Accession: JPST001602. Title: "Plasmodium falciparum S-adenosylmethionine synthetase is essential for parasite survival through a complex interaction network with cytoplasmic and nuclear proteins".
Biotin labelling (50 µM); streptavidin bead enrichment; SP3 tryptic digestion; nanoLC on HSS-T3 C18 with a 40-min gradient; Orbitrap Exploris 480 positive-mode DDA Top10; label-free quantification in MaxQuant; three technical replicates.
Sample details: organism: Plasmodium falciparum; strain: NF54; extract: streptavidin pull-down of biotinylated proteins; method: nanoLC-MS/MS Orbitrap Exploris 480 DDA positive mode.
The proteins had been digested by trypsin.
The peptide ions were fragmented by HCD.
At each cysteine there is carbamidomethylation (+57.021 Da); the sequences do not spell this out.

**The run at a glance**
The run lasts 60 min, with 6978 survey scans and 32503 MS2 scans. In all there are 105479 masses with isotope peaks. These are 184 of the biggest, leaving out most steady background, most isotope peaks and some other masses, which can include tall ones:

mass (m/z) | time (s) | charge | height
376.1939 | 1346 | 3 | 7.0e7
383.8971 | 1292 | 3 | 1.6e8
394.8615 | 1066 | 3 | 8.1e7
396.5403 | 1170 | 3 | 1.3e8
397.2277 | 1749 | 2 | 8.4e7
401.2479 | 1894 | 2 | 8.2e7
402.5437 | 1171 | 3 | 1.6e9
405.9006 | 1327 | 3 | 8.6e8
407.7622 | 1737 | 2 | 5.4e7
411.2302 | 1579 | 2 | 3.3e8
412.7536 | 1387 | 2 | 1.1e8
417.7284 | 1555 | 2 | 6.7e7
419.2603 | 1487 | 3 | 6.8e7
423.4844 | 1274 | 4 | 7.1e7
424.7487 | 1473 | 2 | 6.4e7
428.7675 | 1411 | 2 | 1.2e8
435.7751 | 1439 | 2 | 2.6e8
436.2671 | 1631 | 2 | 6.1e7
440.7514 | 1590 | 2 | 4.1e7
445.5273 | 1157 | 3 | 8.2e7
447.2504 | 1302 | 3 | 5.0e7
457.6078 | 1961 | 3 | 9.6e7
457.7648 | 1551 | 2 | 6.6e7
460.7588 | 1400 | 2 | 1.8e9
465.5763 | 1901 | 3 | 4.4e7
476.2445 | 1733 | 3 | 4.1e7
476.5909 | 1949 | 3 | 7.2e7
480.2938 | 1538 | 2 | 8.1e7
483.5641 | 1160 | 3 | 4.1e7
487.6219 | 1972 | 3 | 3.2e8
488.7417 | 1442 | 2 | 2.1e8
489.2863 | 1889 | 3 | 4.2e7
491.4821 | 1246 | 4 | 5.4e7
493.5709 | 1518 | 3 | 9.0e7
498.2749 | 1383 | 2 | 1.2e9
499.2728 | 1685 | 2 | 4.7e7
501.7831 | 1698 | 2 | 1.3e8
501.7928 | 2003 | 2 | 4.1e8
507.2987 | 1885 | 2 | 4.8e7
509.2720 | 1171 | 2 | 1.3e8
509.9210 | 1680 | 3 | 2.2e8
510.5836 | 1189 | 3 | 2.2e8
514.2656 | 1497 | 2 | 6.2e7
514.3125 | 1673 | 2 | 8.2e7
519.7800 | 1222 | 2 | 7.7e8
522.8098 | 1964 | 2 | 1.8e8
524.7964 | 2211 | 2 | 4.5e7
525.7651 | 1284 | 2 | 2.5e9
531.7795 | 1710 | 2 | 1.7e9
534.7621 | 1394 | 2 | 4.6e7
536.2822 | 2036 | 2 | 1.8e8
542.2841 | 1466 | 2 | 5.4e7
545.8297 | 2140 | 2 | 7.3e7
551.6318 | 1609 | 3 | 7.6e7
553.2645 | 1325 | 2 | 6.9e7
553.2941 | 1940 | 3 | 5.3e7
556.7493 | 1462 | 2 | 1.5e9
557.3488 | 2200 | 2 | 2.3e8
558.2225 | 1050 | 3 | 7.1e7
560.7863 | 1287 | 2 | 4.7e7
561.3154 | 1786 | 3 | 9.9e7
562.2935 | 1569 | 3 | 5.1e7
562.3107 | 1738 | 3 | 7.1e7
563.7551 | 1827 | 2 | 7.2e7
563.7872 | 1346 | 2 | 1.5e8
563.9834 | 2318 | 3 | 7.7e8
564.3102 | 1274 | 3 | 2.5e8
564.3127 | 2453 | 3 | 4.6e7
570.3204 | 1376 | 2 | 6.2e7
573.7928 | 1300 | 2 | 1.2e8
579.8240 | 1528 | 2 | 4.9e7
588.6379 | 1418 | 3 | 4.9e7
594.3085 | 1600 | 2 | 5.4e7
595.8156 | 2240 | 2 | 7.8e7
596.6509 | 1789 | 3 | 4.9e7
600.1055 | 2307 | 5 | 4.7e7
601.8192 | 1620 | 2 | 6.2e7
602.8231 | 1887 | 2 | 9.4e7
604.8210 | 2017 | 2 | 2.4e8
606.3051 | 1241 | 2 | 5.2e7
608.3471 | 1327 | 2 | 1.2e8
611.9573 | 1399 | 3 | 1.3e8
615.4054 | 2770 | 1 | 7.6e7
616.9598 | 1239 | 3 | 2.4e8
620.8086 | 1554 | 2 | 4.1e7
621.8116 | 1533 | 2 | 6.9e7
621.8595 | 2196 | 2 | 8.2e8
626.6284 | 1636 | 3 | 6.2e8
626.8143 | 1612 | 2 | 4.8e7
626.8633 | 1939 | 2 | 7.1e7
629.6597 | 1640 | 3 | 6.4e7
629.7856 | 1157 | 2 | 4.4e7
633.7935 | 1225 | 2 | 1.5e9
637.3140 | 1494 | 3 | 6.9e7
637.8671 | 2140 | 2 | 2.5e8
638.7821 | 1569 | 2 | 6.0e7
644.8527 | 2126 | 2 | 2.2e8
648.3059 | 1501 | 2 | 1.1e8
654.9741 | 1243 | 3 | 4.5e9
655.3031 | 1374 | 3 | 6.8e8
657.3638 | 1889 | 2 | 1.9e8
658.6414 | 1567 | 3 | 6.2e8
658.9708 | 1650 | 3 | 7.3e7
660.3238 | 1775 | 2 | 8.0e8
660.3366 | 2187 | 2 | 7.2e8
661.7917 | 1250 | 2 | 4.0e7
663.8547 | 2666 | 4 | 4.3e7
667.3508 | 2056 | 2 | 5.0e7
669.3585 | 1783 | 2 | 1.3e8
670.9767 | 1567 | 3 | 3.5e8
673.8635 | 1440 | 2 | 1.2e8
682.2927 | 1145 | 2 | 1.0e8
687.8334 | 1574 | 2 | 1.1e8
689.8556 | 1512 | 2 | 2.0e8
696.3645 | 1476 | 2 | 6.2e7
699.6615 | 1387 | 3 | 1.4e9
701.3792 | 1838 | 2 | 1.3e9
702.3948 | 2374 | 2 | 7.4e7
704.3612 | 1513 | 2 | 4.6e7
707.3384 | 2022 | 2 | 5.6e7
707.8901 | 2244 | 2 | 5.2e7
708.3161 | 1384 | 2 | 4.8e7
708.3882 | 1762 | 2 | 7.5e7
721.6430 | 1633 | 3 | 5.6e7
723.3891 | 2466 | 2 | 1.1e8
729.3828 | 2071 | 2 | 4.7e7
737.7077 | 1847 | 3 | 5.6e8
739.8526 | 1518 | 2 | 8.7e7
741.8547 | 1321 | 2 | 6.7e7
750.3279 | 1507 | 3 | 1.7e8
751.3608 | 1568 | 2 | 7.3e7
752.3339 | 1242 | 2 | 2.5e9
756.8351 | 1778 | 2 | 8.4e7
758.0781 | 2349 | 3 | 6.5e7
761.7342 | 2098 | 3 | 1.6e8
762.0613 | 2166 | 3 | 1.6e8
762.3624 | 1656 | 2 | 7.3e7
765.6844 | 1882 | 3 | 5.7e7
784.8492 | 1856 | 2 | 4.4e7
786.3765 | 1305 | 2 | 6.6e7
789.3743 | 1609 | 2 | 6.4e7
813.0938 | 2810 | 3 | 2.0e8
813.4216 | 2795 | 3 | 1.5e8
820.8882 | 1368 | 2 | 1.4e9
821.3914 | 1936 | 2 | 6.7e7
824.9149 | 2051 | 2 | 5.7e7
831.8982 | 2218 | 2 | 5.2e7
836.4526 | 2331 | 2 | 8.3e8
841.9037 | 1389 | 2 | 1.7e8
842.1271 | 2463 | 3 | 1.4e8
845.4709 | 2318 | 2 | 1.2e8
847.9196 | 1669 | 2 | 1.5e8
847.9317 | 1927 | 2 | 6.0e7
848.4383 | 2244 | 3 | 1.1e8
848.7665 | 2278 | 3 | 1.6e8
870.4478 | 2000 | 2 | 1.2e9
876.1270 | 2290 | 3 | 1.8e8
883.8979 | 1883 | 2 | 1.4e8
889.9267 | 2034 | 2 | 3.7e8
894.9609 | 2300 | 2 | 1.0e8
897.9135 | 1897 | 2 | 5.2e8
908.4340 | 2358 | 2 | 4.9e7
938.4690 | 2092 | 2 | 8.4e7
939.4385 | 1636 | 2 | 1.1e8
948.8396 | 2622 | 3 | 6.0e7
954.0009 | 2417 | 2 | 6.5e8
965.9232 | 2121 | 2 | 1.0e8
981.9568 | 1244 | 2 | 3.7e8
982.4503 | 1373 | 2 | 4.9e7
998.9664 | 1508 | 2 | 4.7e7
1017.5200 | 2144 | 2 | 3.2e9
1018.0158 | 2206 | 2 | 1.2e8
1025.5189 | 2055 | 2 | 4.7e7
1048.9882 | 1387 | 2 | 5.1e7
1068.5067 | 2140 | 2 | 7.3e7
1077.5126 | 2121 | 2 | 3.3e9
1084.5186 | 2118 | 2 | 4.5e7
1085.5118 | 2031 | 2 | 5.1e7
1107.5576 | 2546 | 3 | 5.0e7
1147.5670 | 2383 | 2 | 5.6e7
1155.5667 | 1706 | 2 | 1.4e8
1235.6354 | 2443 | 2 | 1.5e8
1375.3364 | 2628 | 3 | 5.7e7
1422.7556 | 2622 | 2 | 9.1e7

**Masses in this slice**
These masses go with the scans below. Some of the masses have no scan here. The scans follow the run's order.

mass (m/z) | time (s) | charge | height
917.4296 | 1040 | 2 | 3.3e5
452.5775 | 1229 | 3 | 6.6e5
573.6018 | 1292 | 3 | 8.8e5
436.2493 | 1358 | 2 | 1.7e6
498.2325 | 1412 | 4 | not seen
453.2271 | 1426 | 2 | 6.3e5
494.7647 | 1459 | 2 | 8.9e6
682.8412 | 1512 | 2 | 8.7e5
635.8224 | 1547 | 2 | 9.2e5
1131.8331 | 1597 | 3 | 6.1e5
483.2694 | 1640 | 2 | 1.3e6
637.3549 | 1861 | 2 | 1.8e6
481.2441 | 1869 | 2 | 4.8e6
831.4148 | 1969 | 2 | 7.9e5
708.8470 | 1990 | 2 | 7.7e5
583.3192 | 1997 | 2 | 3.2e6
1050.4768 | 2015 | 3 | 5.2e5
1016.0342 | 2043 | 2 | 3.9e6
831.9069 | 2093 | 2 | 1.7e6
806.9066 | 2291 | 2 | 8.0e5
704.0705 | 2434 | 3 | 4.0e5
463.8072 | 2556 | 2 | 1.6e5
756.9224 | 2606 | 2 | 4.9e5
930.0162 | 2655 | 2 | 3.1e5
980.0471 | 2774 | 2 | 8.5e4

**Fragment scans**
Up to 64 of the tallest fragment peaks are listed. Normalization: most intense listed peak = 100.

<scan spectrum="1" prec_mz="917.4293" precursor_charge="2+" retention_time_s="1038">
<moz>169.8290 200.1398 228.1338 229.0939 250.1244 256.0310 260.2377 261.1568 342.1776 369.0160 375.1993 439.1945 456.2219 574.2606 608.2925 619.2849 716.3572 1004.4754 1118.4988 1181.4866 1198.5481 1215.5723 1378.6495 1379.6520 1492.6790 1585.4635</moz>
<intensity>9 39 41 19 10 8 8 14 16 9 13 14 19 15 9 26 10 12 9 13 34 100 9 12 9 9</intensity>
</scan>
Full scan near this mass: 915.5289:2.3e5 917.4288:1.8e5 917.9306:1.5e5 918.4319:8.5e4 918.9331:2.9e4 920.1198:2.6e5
Proposed peptides:
* NLNNYPNSSNNNLNNK - 99%
What each peak is: 261.16: y2, 375.20: y3, 1004.48: y9, 1215.57: y11, 608.29: y11(2+), 1378.65: y12, 1492.68: y13, 228.13: b2, 342.18: b3, 456.22: b4, 619.28: b5, 1118.50: b10, 1198.55: y11-NH3, 439.19: b4-NH3, 200.14: a2, 229.09: internal-NN, 1379.65: y12 iso1

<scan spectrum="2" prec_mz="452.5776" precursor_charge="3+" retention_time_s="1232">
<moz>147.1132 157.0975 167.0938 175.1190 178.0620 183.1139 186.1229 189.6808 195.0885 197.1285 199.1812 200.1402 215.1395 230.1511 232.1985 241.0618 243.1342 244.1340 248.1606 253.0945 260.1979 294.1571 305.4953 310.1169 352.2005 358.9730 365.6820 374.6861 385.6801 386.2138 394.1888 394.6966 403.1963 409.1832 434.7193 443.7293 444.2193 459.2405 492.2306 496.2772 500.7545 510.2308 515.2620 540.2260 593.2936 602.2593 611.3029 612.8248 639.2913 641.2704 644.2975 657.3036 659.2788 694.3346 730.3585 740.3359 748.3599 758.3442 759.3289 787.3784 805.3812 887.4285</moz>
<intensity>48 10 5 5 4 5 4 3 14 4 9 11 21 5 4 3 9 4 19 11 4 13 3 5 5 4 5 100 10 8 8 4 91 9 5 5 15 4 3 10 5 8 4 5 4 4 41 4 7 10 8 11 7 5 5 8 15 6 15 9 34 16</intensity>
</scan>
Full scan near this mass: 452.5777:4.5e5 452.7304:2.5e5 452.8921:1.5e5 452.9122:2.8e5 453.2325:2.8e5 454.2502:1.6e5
Proposed peptides:
* IEIIKDEEPNR - 90%
What each peak is: 175.12: y1, 386.21: y3, 515.26: y4, 644.30: y5, 759.33: y6, 887.43: y7, 444.22: y7(2+), 500.75: y8(2+), 243.13: b2, 612.82: y10-H2O(2+), 215.14: a2

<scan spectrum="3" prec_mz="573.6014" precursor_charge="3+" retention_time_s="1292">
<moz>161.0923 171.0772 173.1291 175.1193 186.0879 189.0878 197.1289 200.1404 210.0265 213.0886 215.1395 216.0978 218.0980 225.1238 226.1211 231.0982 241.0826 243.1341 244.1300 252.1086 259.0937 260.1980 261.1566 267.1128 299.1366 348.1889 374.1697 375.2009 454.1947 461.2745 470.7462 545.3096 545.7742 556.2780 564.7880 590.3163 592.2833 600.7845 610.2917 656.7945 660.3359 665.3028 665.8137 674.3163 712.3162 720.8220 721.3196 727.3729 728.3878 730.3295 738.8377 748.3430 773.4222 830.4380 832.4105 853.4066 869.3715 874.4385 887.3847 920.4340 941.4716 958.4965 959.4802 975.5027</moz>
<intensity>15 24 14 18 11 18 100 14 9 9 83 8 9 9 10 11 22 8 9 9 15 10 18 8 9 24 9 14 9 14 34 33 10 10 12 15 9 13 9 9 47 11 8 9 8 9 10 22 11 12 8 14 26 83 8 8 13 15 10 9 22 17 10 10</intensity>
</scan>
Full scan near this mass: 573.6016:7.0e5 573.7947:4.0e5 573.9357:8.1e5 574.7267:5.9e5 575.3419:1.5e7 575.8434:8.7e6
Proposed peptides:
* EIEEENTFHEISNK - 99%
What each peak is: 261.16: y2, 348.19: y3, 461.27: y4, 590.32: y5, 727.37: y6, 874.44: y7, 975.50: y8, 674.32: y11(2+), 738.84: y12(2+), 243.13: b2, 244.13: y2-NH3, 600.78: y10-H2O(2+), 665.30: y11-H2O(2+), 730.33: y12-NH3(2+), 225.12: b2-H2O, 720.82: b12-H2O(2+), 721.32: b12-NH3(2+), 215.14: a2

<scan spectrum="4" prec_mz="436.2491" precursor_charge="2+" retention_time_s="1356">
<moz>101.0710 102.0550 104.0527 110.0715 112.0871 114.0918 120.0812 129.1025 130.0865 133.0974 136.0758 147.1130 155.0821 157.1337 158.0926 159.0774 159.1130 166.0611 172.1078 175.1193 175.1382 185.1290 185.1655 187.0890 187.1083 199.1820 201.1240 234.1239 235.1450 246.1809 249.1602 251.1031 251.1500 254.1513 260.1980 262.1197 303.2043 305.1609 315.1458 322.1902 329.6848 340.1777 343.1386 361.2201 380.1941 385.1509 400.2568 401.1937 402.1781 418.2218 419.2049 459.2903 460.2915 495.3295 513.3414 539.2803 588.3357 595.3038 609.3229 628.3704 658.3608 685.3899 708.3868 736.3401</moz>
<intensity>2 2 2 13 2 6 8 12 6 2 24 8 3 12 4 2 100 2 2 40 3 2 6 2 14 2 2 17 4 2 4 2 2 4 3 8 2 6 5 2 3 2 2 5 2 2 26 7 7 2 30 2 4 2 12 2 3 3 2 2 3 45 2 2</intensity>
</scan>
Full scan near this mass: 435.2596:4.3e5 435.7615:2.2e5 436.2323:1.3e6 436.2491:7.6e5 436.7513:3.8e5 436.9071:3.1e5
Proposed peptides:
* SVGDLPGVK - 99%
What each peak is: 147.11: y1, 246.18: y2, 303.20: y3, 400.26: y4, 513.34: y5, 628.37: y6, 685.39: y7, 187.11: b2, 129.10: y1-H2O, 130.09: y1-NH3, 159.11: a2, 155.08: internal-PG, 254.15: internal-PGV

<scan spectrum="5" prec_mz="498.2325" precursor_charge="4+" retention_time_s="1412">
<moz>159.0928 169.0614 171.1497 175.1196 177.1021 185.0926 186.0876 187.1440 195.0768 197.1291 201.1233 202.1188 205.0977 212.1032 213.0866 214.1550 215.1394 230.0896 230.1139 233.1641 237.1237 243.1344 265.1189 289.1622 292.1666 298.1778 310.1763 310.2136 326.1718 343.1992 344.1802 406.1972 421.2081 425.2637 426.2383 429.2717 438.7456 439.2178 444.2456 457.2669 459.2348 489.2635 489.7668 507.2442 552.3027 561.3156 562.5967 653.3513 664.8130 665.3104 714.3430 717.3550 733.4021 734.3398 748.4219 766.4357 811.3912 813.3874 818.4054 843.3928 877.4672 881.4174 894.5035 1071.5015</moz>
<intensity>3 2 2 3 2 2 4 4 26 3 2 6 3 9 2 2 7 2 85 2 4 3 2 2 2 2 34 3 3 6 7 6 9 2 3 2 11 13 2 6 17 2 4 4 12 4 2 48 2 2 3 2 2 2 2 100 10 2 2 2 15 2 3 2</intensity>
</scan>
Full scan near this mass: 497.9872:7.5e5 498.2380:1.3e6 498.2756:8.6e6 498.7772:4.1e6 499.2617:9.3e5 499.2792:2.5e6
Proposed peptides:
* FGVVEEKEEMPCEHLR isolated at M+1 - 60%
What each peak is: 175.12: y1, 425.26: y3, 714.34: y5, 811.39: y6, 406.20: y6(2+), 664.81: y10(2+), 843.39: y13(2+), 562.60: y13(3+), 205.10: b2, 177.10: a2, 665.31: y10(2+) iso1

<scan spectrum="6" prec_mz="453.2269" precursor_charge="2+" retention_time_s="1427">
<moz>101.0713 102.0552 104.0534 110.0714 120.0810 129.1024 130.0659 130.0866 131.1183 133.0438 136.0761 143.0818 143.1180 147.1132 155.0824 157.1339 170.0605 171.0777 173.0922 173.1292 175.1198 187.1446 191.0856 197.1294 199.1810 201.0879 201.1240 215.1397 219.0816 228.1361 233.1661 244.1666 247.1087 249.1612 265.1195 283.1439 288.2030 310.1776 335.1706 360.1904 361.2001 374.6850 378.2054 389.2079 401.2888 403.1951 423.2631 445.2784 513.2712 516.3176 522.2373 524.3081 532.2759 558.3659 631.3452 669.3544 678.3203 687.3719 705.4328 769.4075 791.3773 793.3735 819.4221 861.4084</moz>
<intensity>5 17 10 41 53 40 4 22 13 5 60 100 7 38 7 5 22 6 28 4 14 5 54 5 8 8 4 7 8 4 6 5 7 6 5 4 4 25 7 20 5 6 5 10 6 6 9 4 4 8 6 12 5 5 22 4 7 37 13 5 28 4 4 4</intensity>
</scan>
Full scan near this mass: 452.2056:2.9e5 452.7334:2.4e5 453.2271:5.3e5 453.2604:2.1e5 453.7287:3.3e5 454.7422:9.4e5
Proposed peptides:
* SMYTLYK - 99%
What each peak is: 147.11: y1, 310.18: y2, 423.26: y3, 524.31: y4, 687.37: y5, 219.08: b2, 129.10: y1-H2O, 130.09: y1-NH3, 669.35: y5-H2O, 191.09: a2, 360.19: internal-YTL-H2O, 378.21: internal-YTL, 104.05: immonium M, 136.08: immonium Y

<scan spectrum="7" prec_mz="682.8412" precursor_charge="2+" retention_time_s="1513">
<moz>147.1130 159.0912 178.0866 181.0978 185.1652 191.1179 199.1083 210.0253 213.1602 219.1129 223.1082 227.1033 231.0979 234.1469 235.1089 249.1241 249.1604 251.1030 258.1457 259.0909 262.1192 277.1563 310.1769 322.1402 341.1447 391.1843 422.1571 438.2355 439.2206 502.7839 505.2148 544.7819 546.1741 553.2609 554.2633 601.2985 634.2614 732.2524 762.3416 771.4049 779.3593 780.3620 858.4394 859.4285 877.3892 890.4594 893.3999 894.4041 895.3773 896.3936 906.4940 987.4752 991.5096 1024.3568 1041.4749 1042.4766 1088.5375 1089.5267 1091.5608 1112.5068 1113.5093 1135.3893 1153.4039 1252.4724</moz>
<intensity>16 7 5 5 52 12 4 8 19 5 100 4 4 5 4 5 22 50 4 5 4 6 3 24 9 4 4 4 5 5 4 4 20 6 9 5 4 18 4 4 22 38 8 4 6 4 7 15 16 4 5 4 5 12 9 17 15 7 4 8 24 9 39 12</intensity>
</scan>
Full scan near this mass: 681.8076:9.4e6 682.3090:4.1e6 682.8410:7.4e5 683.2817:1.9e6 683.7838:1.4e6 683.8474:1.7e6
Proposed peptides:
* YLTESGIYQYK - 90%
What each peak is: 147.11: y1, 310.18: y2, 438.24: y3, 601.30: y4, 771.40: y6, 858.44: y7, 987.48: y8, 1088.54: y9, 277.16: b2, 249.16: a2
Probable co-eluting peptide: SYAFNPENYEK (2+), giving 251.10: b2, 322.14: b3, 439.22: y3, 553.26: y4, 779.36: y6, 893.40: y7

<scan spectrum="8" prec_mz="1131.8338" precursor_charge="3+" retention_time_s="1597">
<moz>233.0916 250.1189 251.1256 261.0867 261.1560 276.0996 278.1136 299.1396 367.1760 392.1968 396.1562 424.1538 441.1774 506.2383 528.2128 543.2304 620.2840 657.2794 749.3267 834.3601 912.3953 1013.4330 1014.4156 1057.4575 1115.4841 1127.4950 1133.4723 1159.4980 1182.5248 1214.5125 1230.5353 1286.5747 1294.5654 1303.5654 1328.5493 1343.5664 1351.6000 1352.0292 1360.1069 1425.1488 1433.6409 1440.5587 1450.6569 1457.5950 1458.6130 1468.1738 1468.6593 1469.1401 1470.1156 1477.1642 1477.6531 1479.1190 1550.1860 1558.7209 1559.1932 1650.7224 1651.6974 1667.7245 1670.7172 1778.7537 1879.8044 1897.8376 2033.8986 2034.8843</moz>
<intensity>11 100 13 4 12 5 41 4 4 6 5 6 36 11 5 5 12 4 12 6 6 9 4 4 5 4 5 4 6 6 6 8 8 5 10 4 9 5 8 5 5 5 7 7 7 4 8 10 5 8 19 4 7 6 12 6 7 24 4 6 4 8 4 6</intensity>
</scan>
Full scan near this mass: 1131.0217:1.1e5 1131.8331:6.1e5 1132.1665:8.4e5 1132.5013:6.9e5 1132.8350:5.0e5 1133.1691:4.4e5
Proposed peptides:
* NYYSFNQDTNIHTQPLENSNTYENNMNK - 99%
What each peak is: 261.16: y2, 392.20: y3, 506.24: y4, 620.28: y5, 749.33: y6, 912.40: y7, 1013.43: y8, 1127.50: y9, 1214.51: y10, 1328.55: y11, 1457.60: y12, 1667.72: y14, 834.36: y14(2+), 2033.90: y17, 1360.11: y23(2+), 1433.64: y24(2+), 1477.16: y25(2+), 278.11: b2, 441.18: b3, 528.21: b4, 1133.47: b9, 1440.56: y12-NH3, 1650.72: y14-NH3, 1778.75: y15-NH3, 1879.80: y16-NH3, 1230.54: y21-NH3(2+), 1294.57: y22-NH3(2+), 1351.60: y23-NH3(2+), 1468.66: y25-NH3(2+), 1550.19: y26-NH3(2+), 261.09: b2-NH3, 424.15: b3-NH3, 1343.57: b11-NH3, 1182.52: b20-NH3(2+), 250.12: a2, 367.18: internal-HTQ, 1477.65: y25(2+) iso1

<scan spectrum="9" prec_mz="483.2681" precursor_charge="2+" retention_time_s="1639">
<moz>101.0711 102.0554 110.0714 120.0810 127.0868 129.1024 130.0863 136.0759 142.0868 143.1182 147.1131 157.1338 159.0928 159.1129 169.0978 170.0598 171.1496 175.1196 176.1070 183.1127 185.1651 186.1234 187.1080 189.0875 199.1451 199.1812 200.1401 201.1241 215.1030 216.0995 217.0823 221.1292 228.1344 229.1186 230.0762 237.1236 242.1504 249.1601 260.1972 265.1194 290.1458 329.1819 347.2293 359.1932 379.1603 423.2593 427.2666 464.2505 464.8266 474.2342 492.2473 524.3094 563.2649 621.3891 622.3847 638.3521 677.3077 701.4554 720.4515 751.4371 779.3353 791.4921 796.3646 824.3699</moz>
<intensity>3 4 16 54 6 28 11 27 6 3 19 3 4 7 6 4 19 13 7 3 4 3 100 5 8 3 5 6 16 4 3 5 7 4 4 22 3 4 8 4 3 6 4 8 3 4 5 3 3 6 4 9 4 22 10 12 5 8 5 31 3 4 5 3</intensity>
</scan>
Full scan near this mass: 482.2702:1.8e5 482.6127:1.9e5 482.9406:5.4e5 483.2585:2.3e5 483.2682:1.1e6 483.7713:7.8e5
Proposed peptides:
* DVLNTYIK - 99%
What each peak is: 147.11: y1, 260.20: y2, 423.26: y3, 524.31: y4, 638.35: y5, 751.44: y6, 215.10: b2, 129.10: y1-H2O, 130.09: y1-NH3, 187.11: a2, 329.18: internal-LNT, 379.16: internal-NTY, 492.25: internal-LNTY, 136.08: immonium Y
Probable co-eluting peptide: KINAPVFNCLDR (3+), giving 175.12: y1, 290.15: y2, 427.27: b4, 563.26: y4, 677.31: y5, 824.37: y6

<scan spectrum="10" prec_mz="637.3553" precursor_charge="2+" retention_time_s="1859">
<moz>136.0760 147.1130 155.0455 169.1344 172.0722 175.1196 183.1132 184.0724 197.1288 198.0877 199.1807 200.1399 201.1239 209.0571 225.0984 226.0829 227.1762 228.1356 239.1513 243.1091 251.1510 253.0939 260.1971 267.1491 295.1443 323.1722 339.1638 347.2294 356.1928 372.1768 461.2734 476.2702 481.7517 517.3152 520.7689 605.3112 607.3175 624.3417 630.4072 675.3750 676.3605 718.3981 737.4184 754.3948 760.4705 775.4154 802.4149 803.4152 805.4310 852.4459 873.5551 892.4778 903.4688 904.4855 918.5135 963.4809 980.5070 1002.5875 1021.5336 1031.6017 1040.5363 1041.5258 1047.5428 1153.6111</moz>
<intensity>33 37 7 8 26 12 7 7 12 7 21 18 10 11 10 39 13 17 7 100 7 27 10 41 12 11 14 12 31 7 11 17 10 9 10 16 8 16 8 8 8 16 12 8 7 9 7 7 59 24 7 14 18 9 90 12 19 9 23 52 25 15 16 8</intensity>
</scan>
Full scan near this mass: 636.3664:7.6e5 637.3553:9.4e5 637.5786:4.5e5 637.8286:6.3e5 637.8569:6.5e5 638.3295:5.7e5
Proposed peptides:
* NQILSLEESIK - 99%
What each peak is: 147.11: y1, 260.20: y2, 347.23: y3, 476.27: y4, 605.31: y5, 718.40: y6, 805.43: y7, 918.51: y8, 1031.60: y9, 243.11: b2, 356.19: b3, 225.10: b2-H2O, 226.08: b2-NH3, 339.16: b3-NH3, 183.11: internal-LS-H2O, 199.18: internal-IL-CO, 201.12: internal-LS, 227.18: internal-IL, 372.18: internal-LEE

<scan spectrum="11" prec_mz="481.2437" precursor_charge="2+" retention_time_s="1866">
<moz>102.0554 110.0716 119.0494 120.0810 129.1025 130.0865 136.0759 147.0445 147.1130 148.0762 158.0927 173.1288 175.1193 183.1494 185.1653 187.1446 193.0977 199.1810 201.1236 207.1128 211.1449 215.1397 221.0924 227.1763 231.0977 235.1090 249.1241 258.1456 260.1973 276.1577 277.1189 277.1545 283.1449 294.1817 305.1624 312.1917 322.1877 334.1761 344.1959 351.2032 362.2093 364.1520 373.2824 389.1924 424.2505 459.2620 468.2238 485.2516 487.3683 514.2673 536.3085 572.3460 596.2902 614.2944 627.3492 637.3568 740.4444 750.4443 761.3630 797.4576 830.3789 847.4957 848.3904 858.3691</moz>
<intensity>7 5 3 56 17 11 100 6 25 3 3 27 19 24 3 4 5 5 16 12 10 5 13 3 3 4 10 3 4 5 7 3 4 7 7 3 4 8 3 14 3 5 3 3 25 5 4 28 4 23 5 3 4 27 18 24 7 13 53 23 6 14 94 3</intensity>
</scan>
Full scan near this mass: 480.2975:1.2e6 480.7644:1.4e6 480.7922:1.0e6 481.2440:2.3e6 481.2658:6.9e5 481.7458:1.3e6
Proposed peptides:
* ISFEYFR - 99%
What each peak is: 175.12: y1, 322.19: y2, 485.25: y3, 614.29: y4, 761.36: y5, 848.39: y6, 201.12: b2, 158.09: y1-NH3, 305.16: y2-NH3, 468.22: y3-NH3, 830.38: y6-H2O, 173.13: a2, 207.11: internal-SF-CO, 235.11: internal-SF, 249.12: internal-FE-CO, 277.12: internal-FE, 364.15: internal-SFE, 102.06: immonium E, 120.08: immonium F, 136.08: immonium Y

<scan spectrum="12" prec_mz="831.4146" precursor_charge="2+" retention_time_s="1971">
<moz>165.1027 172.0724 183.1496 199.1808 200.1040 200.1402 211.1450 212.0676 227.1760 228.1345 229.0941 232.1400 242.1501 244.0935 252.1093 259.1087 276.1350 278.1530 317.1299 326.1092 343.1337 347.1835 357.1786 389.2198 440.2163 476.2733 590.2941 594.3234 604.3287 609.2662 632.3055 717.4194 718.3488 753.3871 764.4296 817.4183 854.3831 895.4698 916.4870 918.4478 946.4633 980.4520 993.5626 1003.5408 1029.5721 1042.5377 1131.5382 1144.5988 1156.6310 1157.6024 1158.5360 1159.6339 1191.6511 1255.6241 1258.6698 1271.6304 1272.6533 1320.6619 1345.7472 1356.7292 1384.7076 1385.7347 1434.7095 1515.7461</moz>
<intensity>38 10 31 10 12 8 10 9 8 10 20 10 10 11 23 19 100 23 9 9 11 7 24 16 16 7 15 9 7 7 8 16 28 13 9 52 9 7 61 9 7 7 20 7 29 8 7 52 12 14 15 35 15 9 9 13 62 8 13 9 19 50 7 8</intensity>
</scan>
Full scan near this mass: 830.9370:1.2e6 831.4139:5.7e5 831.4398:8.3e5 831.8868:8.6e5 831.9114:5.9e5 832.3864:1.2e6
Proposed peptides:
* NGGNYYYILQTDIK - 90%
What each peak is: 476.27: y4, 604.33: y5, 717.42: y6, 993.56: y8, 1156.63: y9, 172.07: b2, 229.09: b3, 343.13: b4, 212.07: b3-NH3, 326.11: b4-NH3
Probable co-eluting peptide: NNNYDFMAVYNVAK (2+), giving 594.32: y5, 764.43: y7, 895.47: y8, 1042.54: y9

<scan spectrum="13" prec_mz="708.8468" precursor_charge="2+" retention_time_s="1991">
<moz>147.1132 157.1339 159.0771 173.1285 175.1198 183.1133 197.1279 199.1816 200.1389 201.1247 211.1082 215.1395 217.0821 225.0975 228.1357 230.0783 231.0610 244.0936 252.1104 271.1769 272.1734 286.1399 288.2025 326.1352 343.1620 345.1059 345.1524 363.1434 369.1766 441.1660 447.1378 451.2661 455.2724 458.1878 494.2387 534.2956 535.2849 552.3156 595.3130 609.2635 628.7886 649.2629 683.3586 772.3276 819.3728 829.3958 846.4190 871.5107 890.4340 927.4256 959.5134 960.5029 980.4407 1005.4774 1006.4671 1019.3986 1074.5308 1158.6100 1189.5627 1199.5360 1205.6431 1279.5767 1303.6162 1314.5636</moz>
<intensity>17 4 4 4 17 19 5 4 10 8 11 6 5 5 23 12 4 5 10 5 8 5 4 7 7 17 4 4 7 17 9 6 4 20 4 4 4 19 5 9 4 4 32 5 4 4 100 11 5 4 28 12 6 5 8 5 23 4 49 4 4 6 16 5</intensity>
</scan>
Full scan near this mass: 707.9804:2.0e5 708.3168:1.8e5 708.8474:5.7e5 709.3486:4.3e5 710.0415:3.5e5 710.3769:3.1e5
Proposed peptides:
* LNDDIYMTYLR - 99%
What each peak is: 175.12: y1, 288.20: y2, 451.27: y3, 552.32: y4, 683.36: y5, 846.42: y6, 959.51: y7, 1074.53: y8, 1189.56: y9, 1303.62: y10, 228.14: b2, 343.16: b3, 458.19: b4, 271.18: y2-NH3, 534.30: y4-H2O, 535.28: y4-NH3, 829.40: y6-NH3, 211.11: b2-NH3, 326.14: b3-NH3, 441.17: b4-NH3, 200.14: a2, 230.08: internal-ND, 231.06: internal-DD, 345.11: internal-NDD
Probable co-eluting peptide: HNEIDYMDVDDENFLPR (3+), giving 252.11: b2, 272.17: y2, 494.24: b4, 609.26: b5, 772.33: b6, 890.43: y7

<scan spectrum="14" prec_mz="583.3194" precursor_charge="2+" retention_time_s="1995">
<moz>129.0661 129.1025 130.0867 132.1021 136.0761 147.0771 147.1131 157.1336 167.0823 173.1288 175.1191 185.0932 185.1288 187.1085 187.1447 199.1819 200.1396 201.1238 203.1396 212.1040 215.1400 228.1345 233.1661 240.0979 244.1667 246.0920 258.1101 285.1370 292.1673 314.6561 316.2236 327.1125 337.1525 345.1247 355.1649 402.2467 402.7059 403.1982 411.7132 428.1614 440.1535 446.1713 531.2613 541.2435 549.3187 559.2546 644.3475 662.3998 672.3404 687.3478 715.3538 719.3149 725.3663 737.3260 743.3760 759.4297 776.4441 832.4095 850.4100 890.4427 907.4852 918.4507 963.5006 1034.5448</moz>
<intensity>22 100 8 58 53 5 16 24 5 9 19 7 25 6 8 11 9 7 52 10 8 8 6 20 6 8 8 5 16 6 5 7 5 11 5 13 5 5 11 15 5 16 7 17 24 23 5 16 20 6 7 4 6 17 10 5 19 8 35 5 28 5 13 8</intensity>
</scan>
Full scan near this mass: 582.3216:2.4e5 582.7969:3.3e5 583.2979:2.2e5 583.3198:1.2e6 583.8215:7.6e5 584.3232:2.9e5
Proposed peptides:
* YKPSCTILAL - 99%
What each peak is: 132.10: y1, 203.14: y2, 316.22: y3, 292.17: b2, 737.33: b6, 850.41: b7, 963.50: b8, 1034.54: b9, 185.13: y2-H2O, 719.31: b6-H2O, 832.41: b7-H2O, 327.11: internal-PSC-H2O, 345.12: internal-PSC, 446.17: internal-PSCT, 559.25: internal-PSCTI, 672.34: internal-PSCTIL, 136.08: immonium Y

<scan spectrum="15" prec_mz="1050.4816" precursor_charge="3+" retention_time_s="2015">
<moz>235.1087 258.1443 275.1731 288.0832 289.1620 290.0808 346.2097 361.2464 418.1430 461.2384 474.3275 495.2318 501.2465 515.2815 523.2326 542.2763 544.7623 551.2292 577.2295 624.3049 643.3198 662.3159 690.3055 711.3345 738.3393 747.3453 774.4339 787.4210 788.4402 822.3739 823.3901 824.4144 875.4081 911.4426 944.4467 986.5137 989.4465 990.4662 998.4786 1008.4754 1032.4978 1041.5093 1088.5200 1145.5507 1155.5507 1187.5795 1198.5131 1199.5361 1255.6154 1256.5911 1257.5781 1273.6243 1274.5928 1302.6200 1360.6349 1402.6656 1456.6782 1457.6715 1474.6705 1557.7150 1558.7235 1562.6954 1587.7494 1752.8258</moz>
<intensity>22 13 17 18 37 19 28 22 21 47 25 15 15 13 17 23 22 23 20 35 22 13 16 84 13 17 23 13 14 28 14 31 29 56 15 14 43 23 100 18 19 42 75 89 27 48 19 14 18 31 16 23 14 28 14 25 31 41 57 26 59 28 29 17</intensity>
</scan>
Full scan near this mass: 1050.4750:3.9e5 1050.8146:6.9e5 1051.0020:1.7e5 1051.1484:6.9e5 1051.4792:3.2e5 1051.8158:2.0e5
Proposed peptides:
* SYYHPVQNVVDGDLCEQFSSLSYDAQK - 99%
What each peak is: 275.17: y2, 346.21: y3, 461.24: y4, 624.30: y5, 711.33: y6, 824.41: y7, 911.44: y8, 998.48: y9, 1145.55: y10, 1273.62: y11, 1402.67: y12, 1562.70: y13, 551.23: b4, 747.35: b6, 875.41: b7, 989.45: b8, 495.23: b8(2+), 1088.52: b9, 544.76: b9(2+), 1187.58: b10, 1302.62: b11, 1474.67: b13, 1587.75: b14, 258.14: y2-NH3, 1255.62: y11-H2O, 1256.59: y11-NH3, 1456.68: b13-H2O, 523.23: a4, 235.11: internal-FS, 288.08: internal-DGD, 290.08: internal-CE, 418.14: internal-CEQ, 1457.67: b13-H2O iso1

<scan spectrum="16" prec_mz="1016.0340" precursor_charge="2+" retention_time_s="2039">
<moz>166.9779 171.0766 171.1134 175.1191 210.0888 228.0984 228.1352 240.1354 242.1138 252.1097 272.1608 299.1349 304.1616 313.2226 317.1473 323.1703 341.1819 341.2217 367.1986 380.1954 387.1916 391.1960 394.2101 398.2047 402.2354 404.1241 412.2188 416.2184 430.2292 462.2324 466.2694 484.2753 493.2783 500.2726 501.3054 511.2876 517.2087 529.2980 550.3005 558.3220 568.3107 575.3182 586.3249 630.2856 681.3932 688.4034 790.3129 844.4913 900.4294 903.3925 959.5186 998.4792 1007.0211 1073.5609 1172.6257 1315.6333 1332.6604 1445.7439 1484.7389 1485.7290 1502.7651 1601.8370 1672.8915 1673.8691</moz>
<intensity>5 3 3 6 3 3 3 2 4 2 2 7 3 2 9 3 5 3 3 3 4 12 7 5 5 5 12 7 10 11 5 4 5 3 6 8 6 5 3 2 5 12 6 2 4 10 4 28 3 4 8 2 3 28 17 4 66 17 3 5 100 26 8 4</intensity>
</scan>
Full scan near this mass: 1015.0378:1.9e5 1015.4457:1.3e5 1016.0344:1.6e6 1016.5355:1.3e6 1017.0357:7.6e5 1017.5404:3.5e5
Proposed peptides:
* LGSTAVGICVNDGVILASER - 99%
What each peak is: 175.12: y1, 304.16: y2, 391.20: y3, 462.23: y4, 575.32: y5, 688.40: y6, 844.49: y8, 959.52: y9, 1073.56: y10, 1172.63: y11, 1332.66: y12, 1445.74: y13, 1502.77: y14, 1601.84: y15, 1672.89: y16, 171.11: b2, 430.23: b5, 529.30: b6, 586.32: b7, 1315.63: y12-NH3, 1484.74: y14-H2O, 1485.73: y14-NH3, 240.14: b3-H2O, 341.18: b4-H2O, 412.22: b5-H2O, 511.29: b6-H2O, 568.31: b7-H2O, 681.39: b8-H2O, 402.24: a5, 501.31: a6, 558.32: a7, 1007.02: precursor-H2O(2+), 228.14: internal-AVG, 272.16: internal-TAV, 317.15: internal-GSTA, 341.22: internal-AVGI

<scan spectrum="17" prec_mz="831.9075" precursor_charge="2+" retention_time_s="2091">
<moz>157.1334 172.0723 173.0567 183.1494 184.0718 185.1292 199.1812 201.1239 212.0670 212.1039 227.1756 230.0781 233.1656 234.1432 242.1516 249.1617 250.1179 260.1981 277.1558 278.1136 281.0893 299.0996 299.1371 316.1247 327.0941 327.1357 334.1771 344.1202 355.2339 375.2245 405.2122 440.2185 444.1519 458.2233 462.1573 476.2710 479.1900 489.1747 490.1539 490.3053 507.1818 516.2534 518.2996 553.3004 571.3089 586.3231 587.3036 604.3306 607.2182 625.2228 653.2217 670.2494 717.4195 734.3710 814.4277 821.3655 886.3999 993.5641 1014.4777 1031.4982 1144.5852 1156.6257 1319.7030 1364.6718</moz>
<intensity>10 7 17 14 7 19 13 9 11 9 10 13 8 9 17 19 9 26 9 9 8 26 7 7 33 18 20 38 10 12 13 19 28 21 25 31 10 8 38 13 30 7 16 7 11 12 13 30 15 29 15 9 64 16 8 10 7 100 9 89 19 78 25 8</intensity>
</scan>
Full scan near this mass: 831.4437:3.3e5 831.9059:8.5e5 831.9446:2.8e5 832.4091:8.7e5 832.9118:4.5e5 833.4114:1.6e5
Against scan 12, this peptide measures about 0.99 Da heavier. Shared peaks include that scan's y4, y5, y6, y8 and y9. Shifted by that mass: scan 12's b2 to 173.06, b3 to 230.08, b4 to 344.12.
Proposed peptides:
* N(deam)GGNYYYILQTDIK - 95%
What each peak is: 260.20: y2, 375.22: y3, 476.27: y4, 604.33: y5, 717.42: y6, 993.56: y8, 1156.63: y9, 1319.70: y10, 173.06: b2, 230.08: b3, 344.12: b4, 507.18: b5, 670.25: b6, 586.32: y5-H2O, 587.30: y5-NH3, 212.07: b3-H2O, 327.09: b4-NH3, 489.17: b5-H2O, 490.15: b5-NH3, 653.22: b6-NH3, 316.12: a4, 479.19: a5, 172.07: internal-GN, 199.18: internal-IL-CO, 227.18: internal-IL, 242.15: internal-LQ, 249.16: internal-YI-CO, 250.12: internal-NY-CO, 277.16: internal-YI, 278.11: internal-NY, 299.14: internal-YY-CO, 327.14: internal-YY, 355.23: internal-ILQ, 440.22: internal-YYI, 458.22: internal-LQTD, 518.30: internal-YILQ, 553.30: internal-YYIL

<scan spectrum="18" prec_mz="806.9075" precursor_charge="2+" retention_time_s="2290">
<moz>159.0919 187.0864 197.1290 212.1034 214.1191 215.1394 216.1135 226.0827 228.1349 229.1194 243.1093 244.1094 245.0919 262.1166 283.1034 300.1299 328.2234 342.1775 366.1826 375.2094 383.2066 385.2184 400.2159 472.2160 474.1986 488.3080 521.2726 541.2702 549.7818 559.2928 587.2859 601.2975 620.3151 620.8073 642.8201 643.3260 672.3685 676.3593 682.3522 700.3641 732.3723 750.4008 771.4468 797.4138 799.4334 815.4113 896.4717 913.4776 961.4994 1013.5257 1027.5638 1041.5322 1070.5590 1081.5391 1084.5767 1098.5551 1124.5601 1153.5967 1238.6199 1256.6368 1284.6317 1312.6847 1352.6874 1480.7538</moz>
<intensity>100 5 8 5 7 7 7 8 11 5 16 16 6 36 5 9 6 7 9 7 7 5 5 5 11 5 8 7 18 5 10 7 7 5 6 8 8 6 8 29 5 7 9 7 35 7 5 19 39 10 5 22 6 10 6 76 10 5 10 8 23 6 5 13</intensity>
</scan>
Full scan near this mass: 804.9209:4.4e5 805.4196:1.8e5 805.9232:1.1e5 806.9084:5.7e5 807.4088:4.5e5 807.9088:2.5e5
Proposed peptides:
* FNLNYPNFDIIDK - 99%
What each peak is: 488.31: y4, 750.40: y6, 961.50: y8, 1124.56: y9, 1238.62: y10, 676.36: y11(2+), 262.12: b2, 375.21: b3, 244.11: b2-H2O, 245.09: b2-NH3, 472.22: b4-NH3

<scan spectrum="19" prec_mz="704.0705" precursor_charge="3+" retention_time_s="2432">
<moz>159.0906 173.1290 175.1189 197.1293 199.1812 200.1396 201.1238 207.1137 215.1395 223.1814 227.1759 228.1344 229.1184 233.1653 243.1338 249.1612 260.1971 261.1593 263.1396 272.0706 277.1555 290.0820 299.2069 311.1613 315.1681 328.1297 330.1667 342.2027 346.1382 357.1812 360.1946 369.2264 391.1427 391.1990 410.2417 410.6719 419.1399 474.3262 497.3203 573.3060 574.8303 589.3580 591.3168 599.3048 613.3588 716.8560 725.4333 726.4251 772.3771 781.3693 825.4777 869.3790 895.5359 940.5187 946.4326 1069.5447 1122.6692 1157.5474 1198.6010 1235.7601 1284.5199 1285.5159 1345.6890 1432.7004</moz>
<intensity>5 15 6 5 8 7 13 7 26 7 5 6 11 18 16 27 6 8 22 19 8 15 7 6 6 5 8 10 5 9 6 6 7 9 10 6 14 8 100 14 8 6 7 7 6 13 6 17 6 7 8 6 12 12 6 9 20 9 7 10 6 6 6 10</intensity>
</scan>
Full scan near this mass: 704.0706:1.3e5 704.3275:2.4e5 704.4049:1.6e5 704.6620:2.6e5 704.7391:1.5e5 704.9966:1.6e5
Proposed peptides:
* LEQDLIYLGGLGIIDPPRK - 90%
What each peak is: 497.32: y4, 249.16: y4(2+), 725.43: y6, 895.54: y8, 1122.67: y11, 1235.76: y12, 243.13: b2, 599.30: b5, 215.14: a2, 228.13: internal-LGG, 342.20: internal-DLI, 391.20: internal-YLGG
Probable co-eluting peptide: ECFIESFEEDVHDTILK (3+), giving 260.20: y2, 290.08: b2, 474.33: y4, 589.36: y5, 1198.60: y10, 1432.70: y12

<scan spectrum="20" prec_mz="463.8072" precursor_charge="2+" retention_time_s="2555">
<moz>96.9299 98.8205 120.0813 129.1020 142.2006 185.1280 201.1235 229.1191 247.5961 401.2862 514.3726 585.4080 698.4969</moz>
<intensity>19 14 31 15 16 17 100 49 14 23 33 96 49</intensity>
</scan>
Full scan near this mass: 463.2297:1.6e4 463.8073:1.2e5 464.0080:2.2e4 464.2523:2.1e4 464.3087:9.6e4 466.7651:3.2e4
Proposed peptides:
* DLIAIILR - 99%
What each peak is: 401.29: y3, 514.37: y4, 585.41: y5, 698.50: y6, 229.12: b2, 201.12: a2, 185.13: internal-IA

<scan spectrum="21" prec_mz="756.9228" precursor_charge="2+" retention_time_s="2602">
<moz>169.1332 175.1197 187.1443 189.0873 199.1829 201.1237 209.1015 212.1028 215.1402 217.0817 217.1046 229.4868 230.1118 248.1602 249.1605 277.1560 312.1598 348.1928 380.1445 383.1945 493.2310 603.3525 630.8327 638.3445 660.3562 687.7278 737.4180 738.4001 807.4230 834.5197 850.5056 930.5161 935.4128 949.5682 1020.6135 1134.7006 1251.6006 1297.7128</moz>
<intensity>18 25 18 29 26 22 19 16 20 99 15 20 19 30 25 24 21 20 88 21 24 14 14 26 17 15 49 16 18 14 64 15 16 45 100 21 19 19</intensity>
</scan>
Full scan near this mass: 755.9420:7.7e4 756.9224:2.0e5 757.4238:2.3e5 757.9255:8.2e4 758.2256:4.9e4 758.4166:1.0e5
Proposed peptides:
* SEYLAVLVNYITK - 99%
What each peak is: 248.16: y2, 638.34: y5, 737.42: y6, 850.51: y7, 949.57: y8, 1020.61: y9, 217.08: b2, 380.14: b3, 493.23: b4, 189.09: a2, 187.14: internal-IT-CO, 215.14: internal-IT, 249.16: internal-YL-CO, 277.16: internal-YL, 348.19: internal-YLA

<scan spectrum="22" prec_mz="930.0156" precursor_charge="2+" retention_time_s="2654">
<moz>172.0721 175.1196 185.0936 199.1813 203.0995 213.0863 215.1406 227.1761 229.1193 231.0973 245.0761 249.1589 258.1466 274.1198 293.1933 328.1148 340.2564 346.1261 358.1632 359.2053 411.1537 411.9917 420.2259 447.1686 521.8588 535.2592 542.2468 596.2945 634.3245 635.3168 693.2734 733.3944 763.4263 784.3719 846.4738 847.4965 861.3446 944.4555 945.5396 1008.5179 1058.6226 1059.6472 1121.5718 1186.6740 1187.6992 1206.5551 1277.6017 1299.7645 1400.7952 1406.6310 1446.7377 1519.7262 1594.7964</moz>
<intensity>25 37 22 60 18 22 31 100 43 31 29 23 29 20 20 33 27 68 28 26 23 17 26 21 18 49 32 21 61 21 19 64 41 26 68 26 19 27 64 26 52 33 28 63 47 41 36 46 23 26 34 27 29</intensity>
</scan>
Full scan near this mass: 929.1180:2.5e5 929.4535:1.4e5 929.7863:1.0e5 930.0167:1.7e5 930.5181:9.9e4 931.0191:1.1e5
Proposed peptides:
* IDETTLQLVIVVDCLK - 99%
What each peak is: 420.23: y3, 535.26: y4, 634.32: y5, 733.39: y6, 846.47: y7, 945.54: y8, 1058.62: y9, 1186.67: y10, 1299.76: y11, 1400.80: y12, 229.12: b2, 358.16: b3, 542.25: b5-H2O, 784.37: b7-NH3, 328.11: internal-DET-H2O, 346.13: internal-DET, 447.17: internal-DETT

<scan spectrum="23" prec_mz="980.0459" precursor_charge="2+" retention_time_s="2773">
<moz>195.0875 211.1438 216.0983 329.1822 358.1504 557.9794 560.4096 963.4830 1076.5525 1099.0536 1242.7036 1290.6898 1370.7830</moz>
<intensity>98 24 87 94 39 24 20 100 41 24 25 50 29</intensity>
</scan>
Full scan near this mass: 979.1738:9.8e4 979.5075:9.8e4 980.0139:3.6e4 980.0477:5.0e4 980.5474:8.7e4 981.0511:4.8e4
Proposed peptides:
* TNLINITIIPEFLNSEK - 90%
What each peak is: 963.48: y8, 1076.55: y9, 1290.69: y11, 216.10: b2, 329.18: b3, 211.14: internal-IP

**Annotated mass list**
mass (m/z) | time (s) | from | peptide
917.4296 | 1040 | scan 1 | NLNNYPNSSNNNLNNK
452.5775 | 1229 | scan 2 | IEIIKDEEPNR
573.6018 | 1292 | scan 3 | EIEEENTFHEISNK
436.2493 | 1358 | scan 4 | SVGDLPGVK
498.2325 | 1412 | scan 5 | FGVVEEKEEMPCEHLR isolated at M+1 (uncertain)
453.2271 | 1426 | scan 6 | SMYTLYK
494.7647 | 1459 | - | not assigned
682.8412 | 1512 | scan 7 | YLTESGIYQYK
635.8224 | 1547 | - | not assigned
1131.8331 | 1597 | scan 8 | NYYSFNQDTNIHTQPLENSNTYENNMNK
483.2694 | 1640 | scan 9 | DVLNTYIK
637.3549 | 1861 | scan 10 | NQILSLEESIK
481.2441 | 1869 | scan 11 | ISFEYFR
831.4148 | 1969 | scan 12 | NGGNYYYILQTDIK
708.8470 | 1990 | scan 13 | LNDDIYMTYLR
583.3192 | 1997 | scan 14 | YKPSCTILAL
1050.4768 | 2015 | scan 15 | SYYHPVQNVVDGDLCEQFSSLSYDAQK
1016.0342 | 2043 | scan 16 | LGSTAVGICVNDGVILASER
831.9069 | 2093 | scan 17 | N(deam)GGNYYYILQTDIK
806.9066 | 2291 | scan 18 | FNLNYPNFDIIDK
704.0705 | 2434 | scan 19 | LEQDLIYLGGLGIIDPPRK
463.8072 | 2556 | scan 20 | DLIAIILR
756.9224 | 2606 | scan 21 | SEYLAVLVNYITK
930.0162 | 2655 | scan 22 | IDETTLQLVIVVDCLK
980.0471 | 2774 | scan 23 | TNLINITIIPEFLNSEK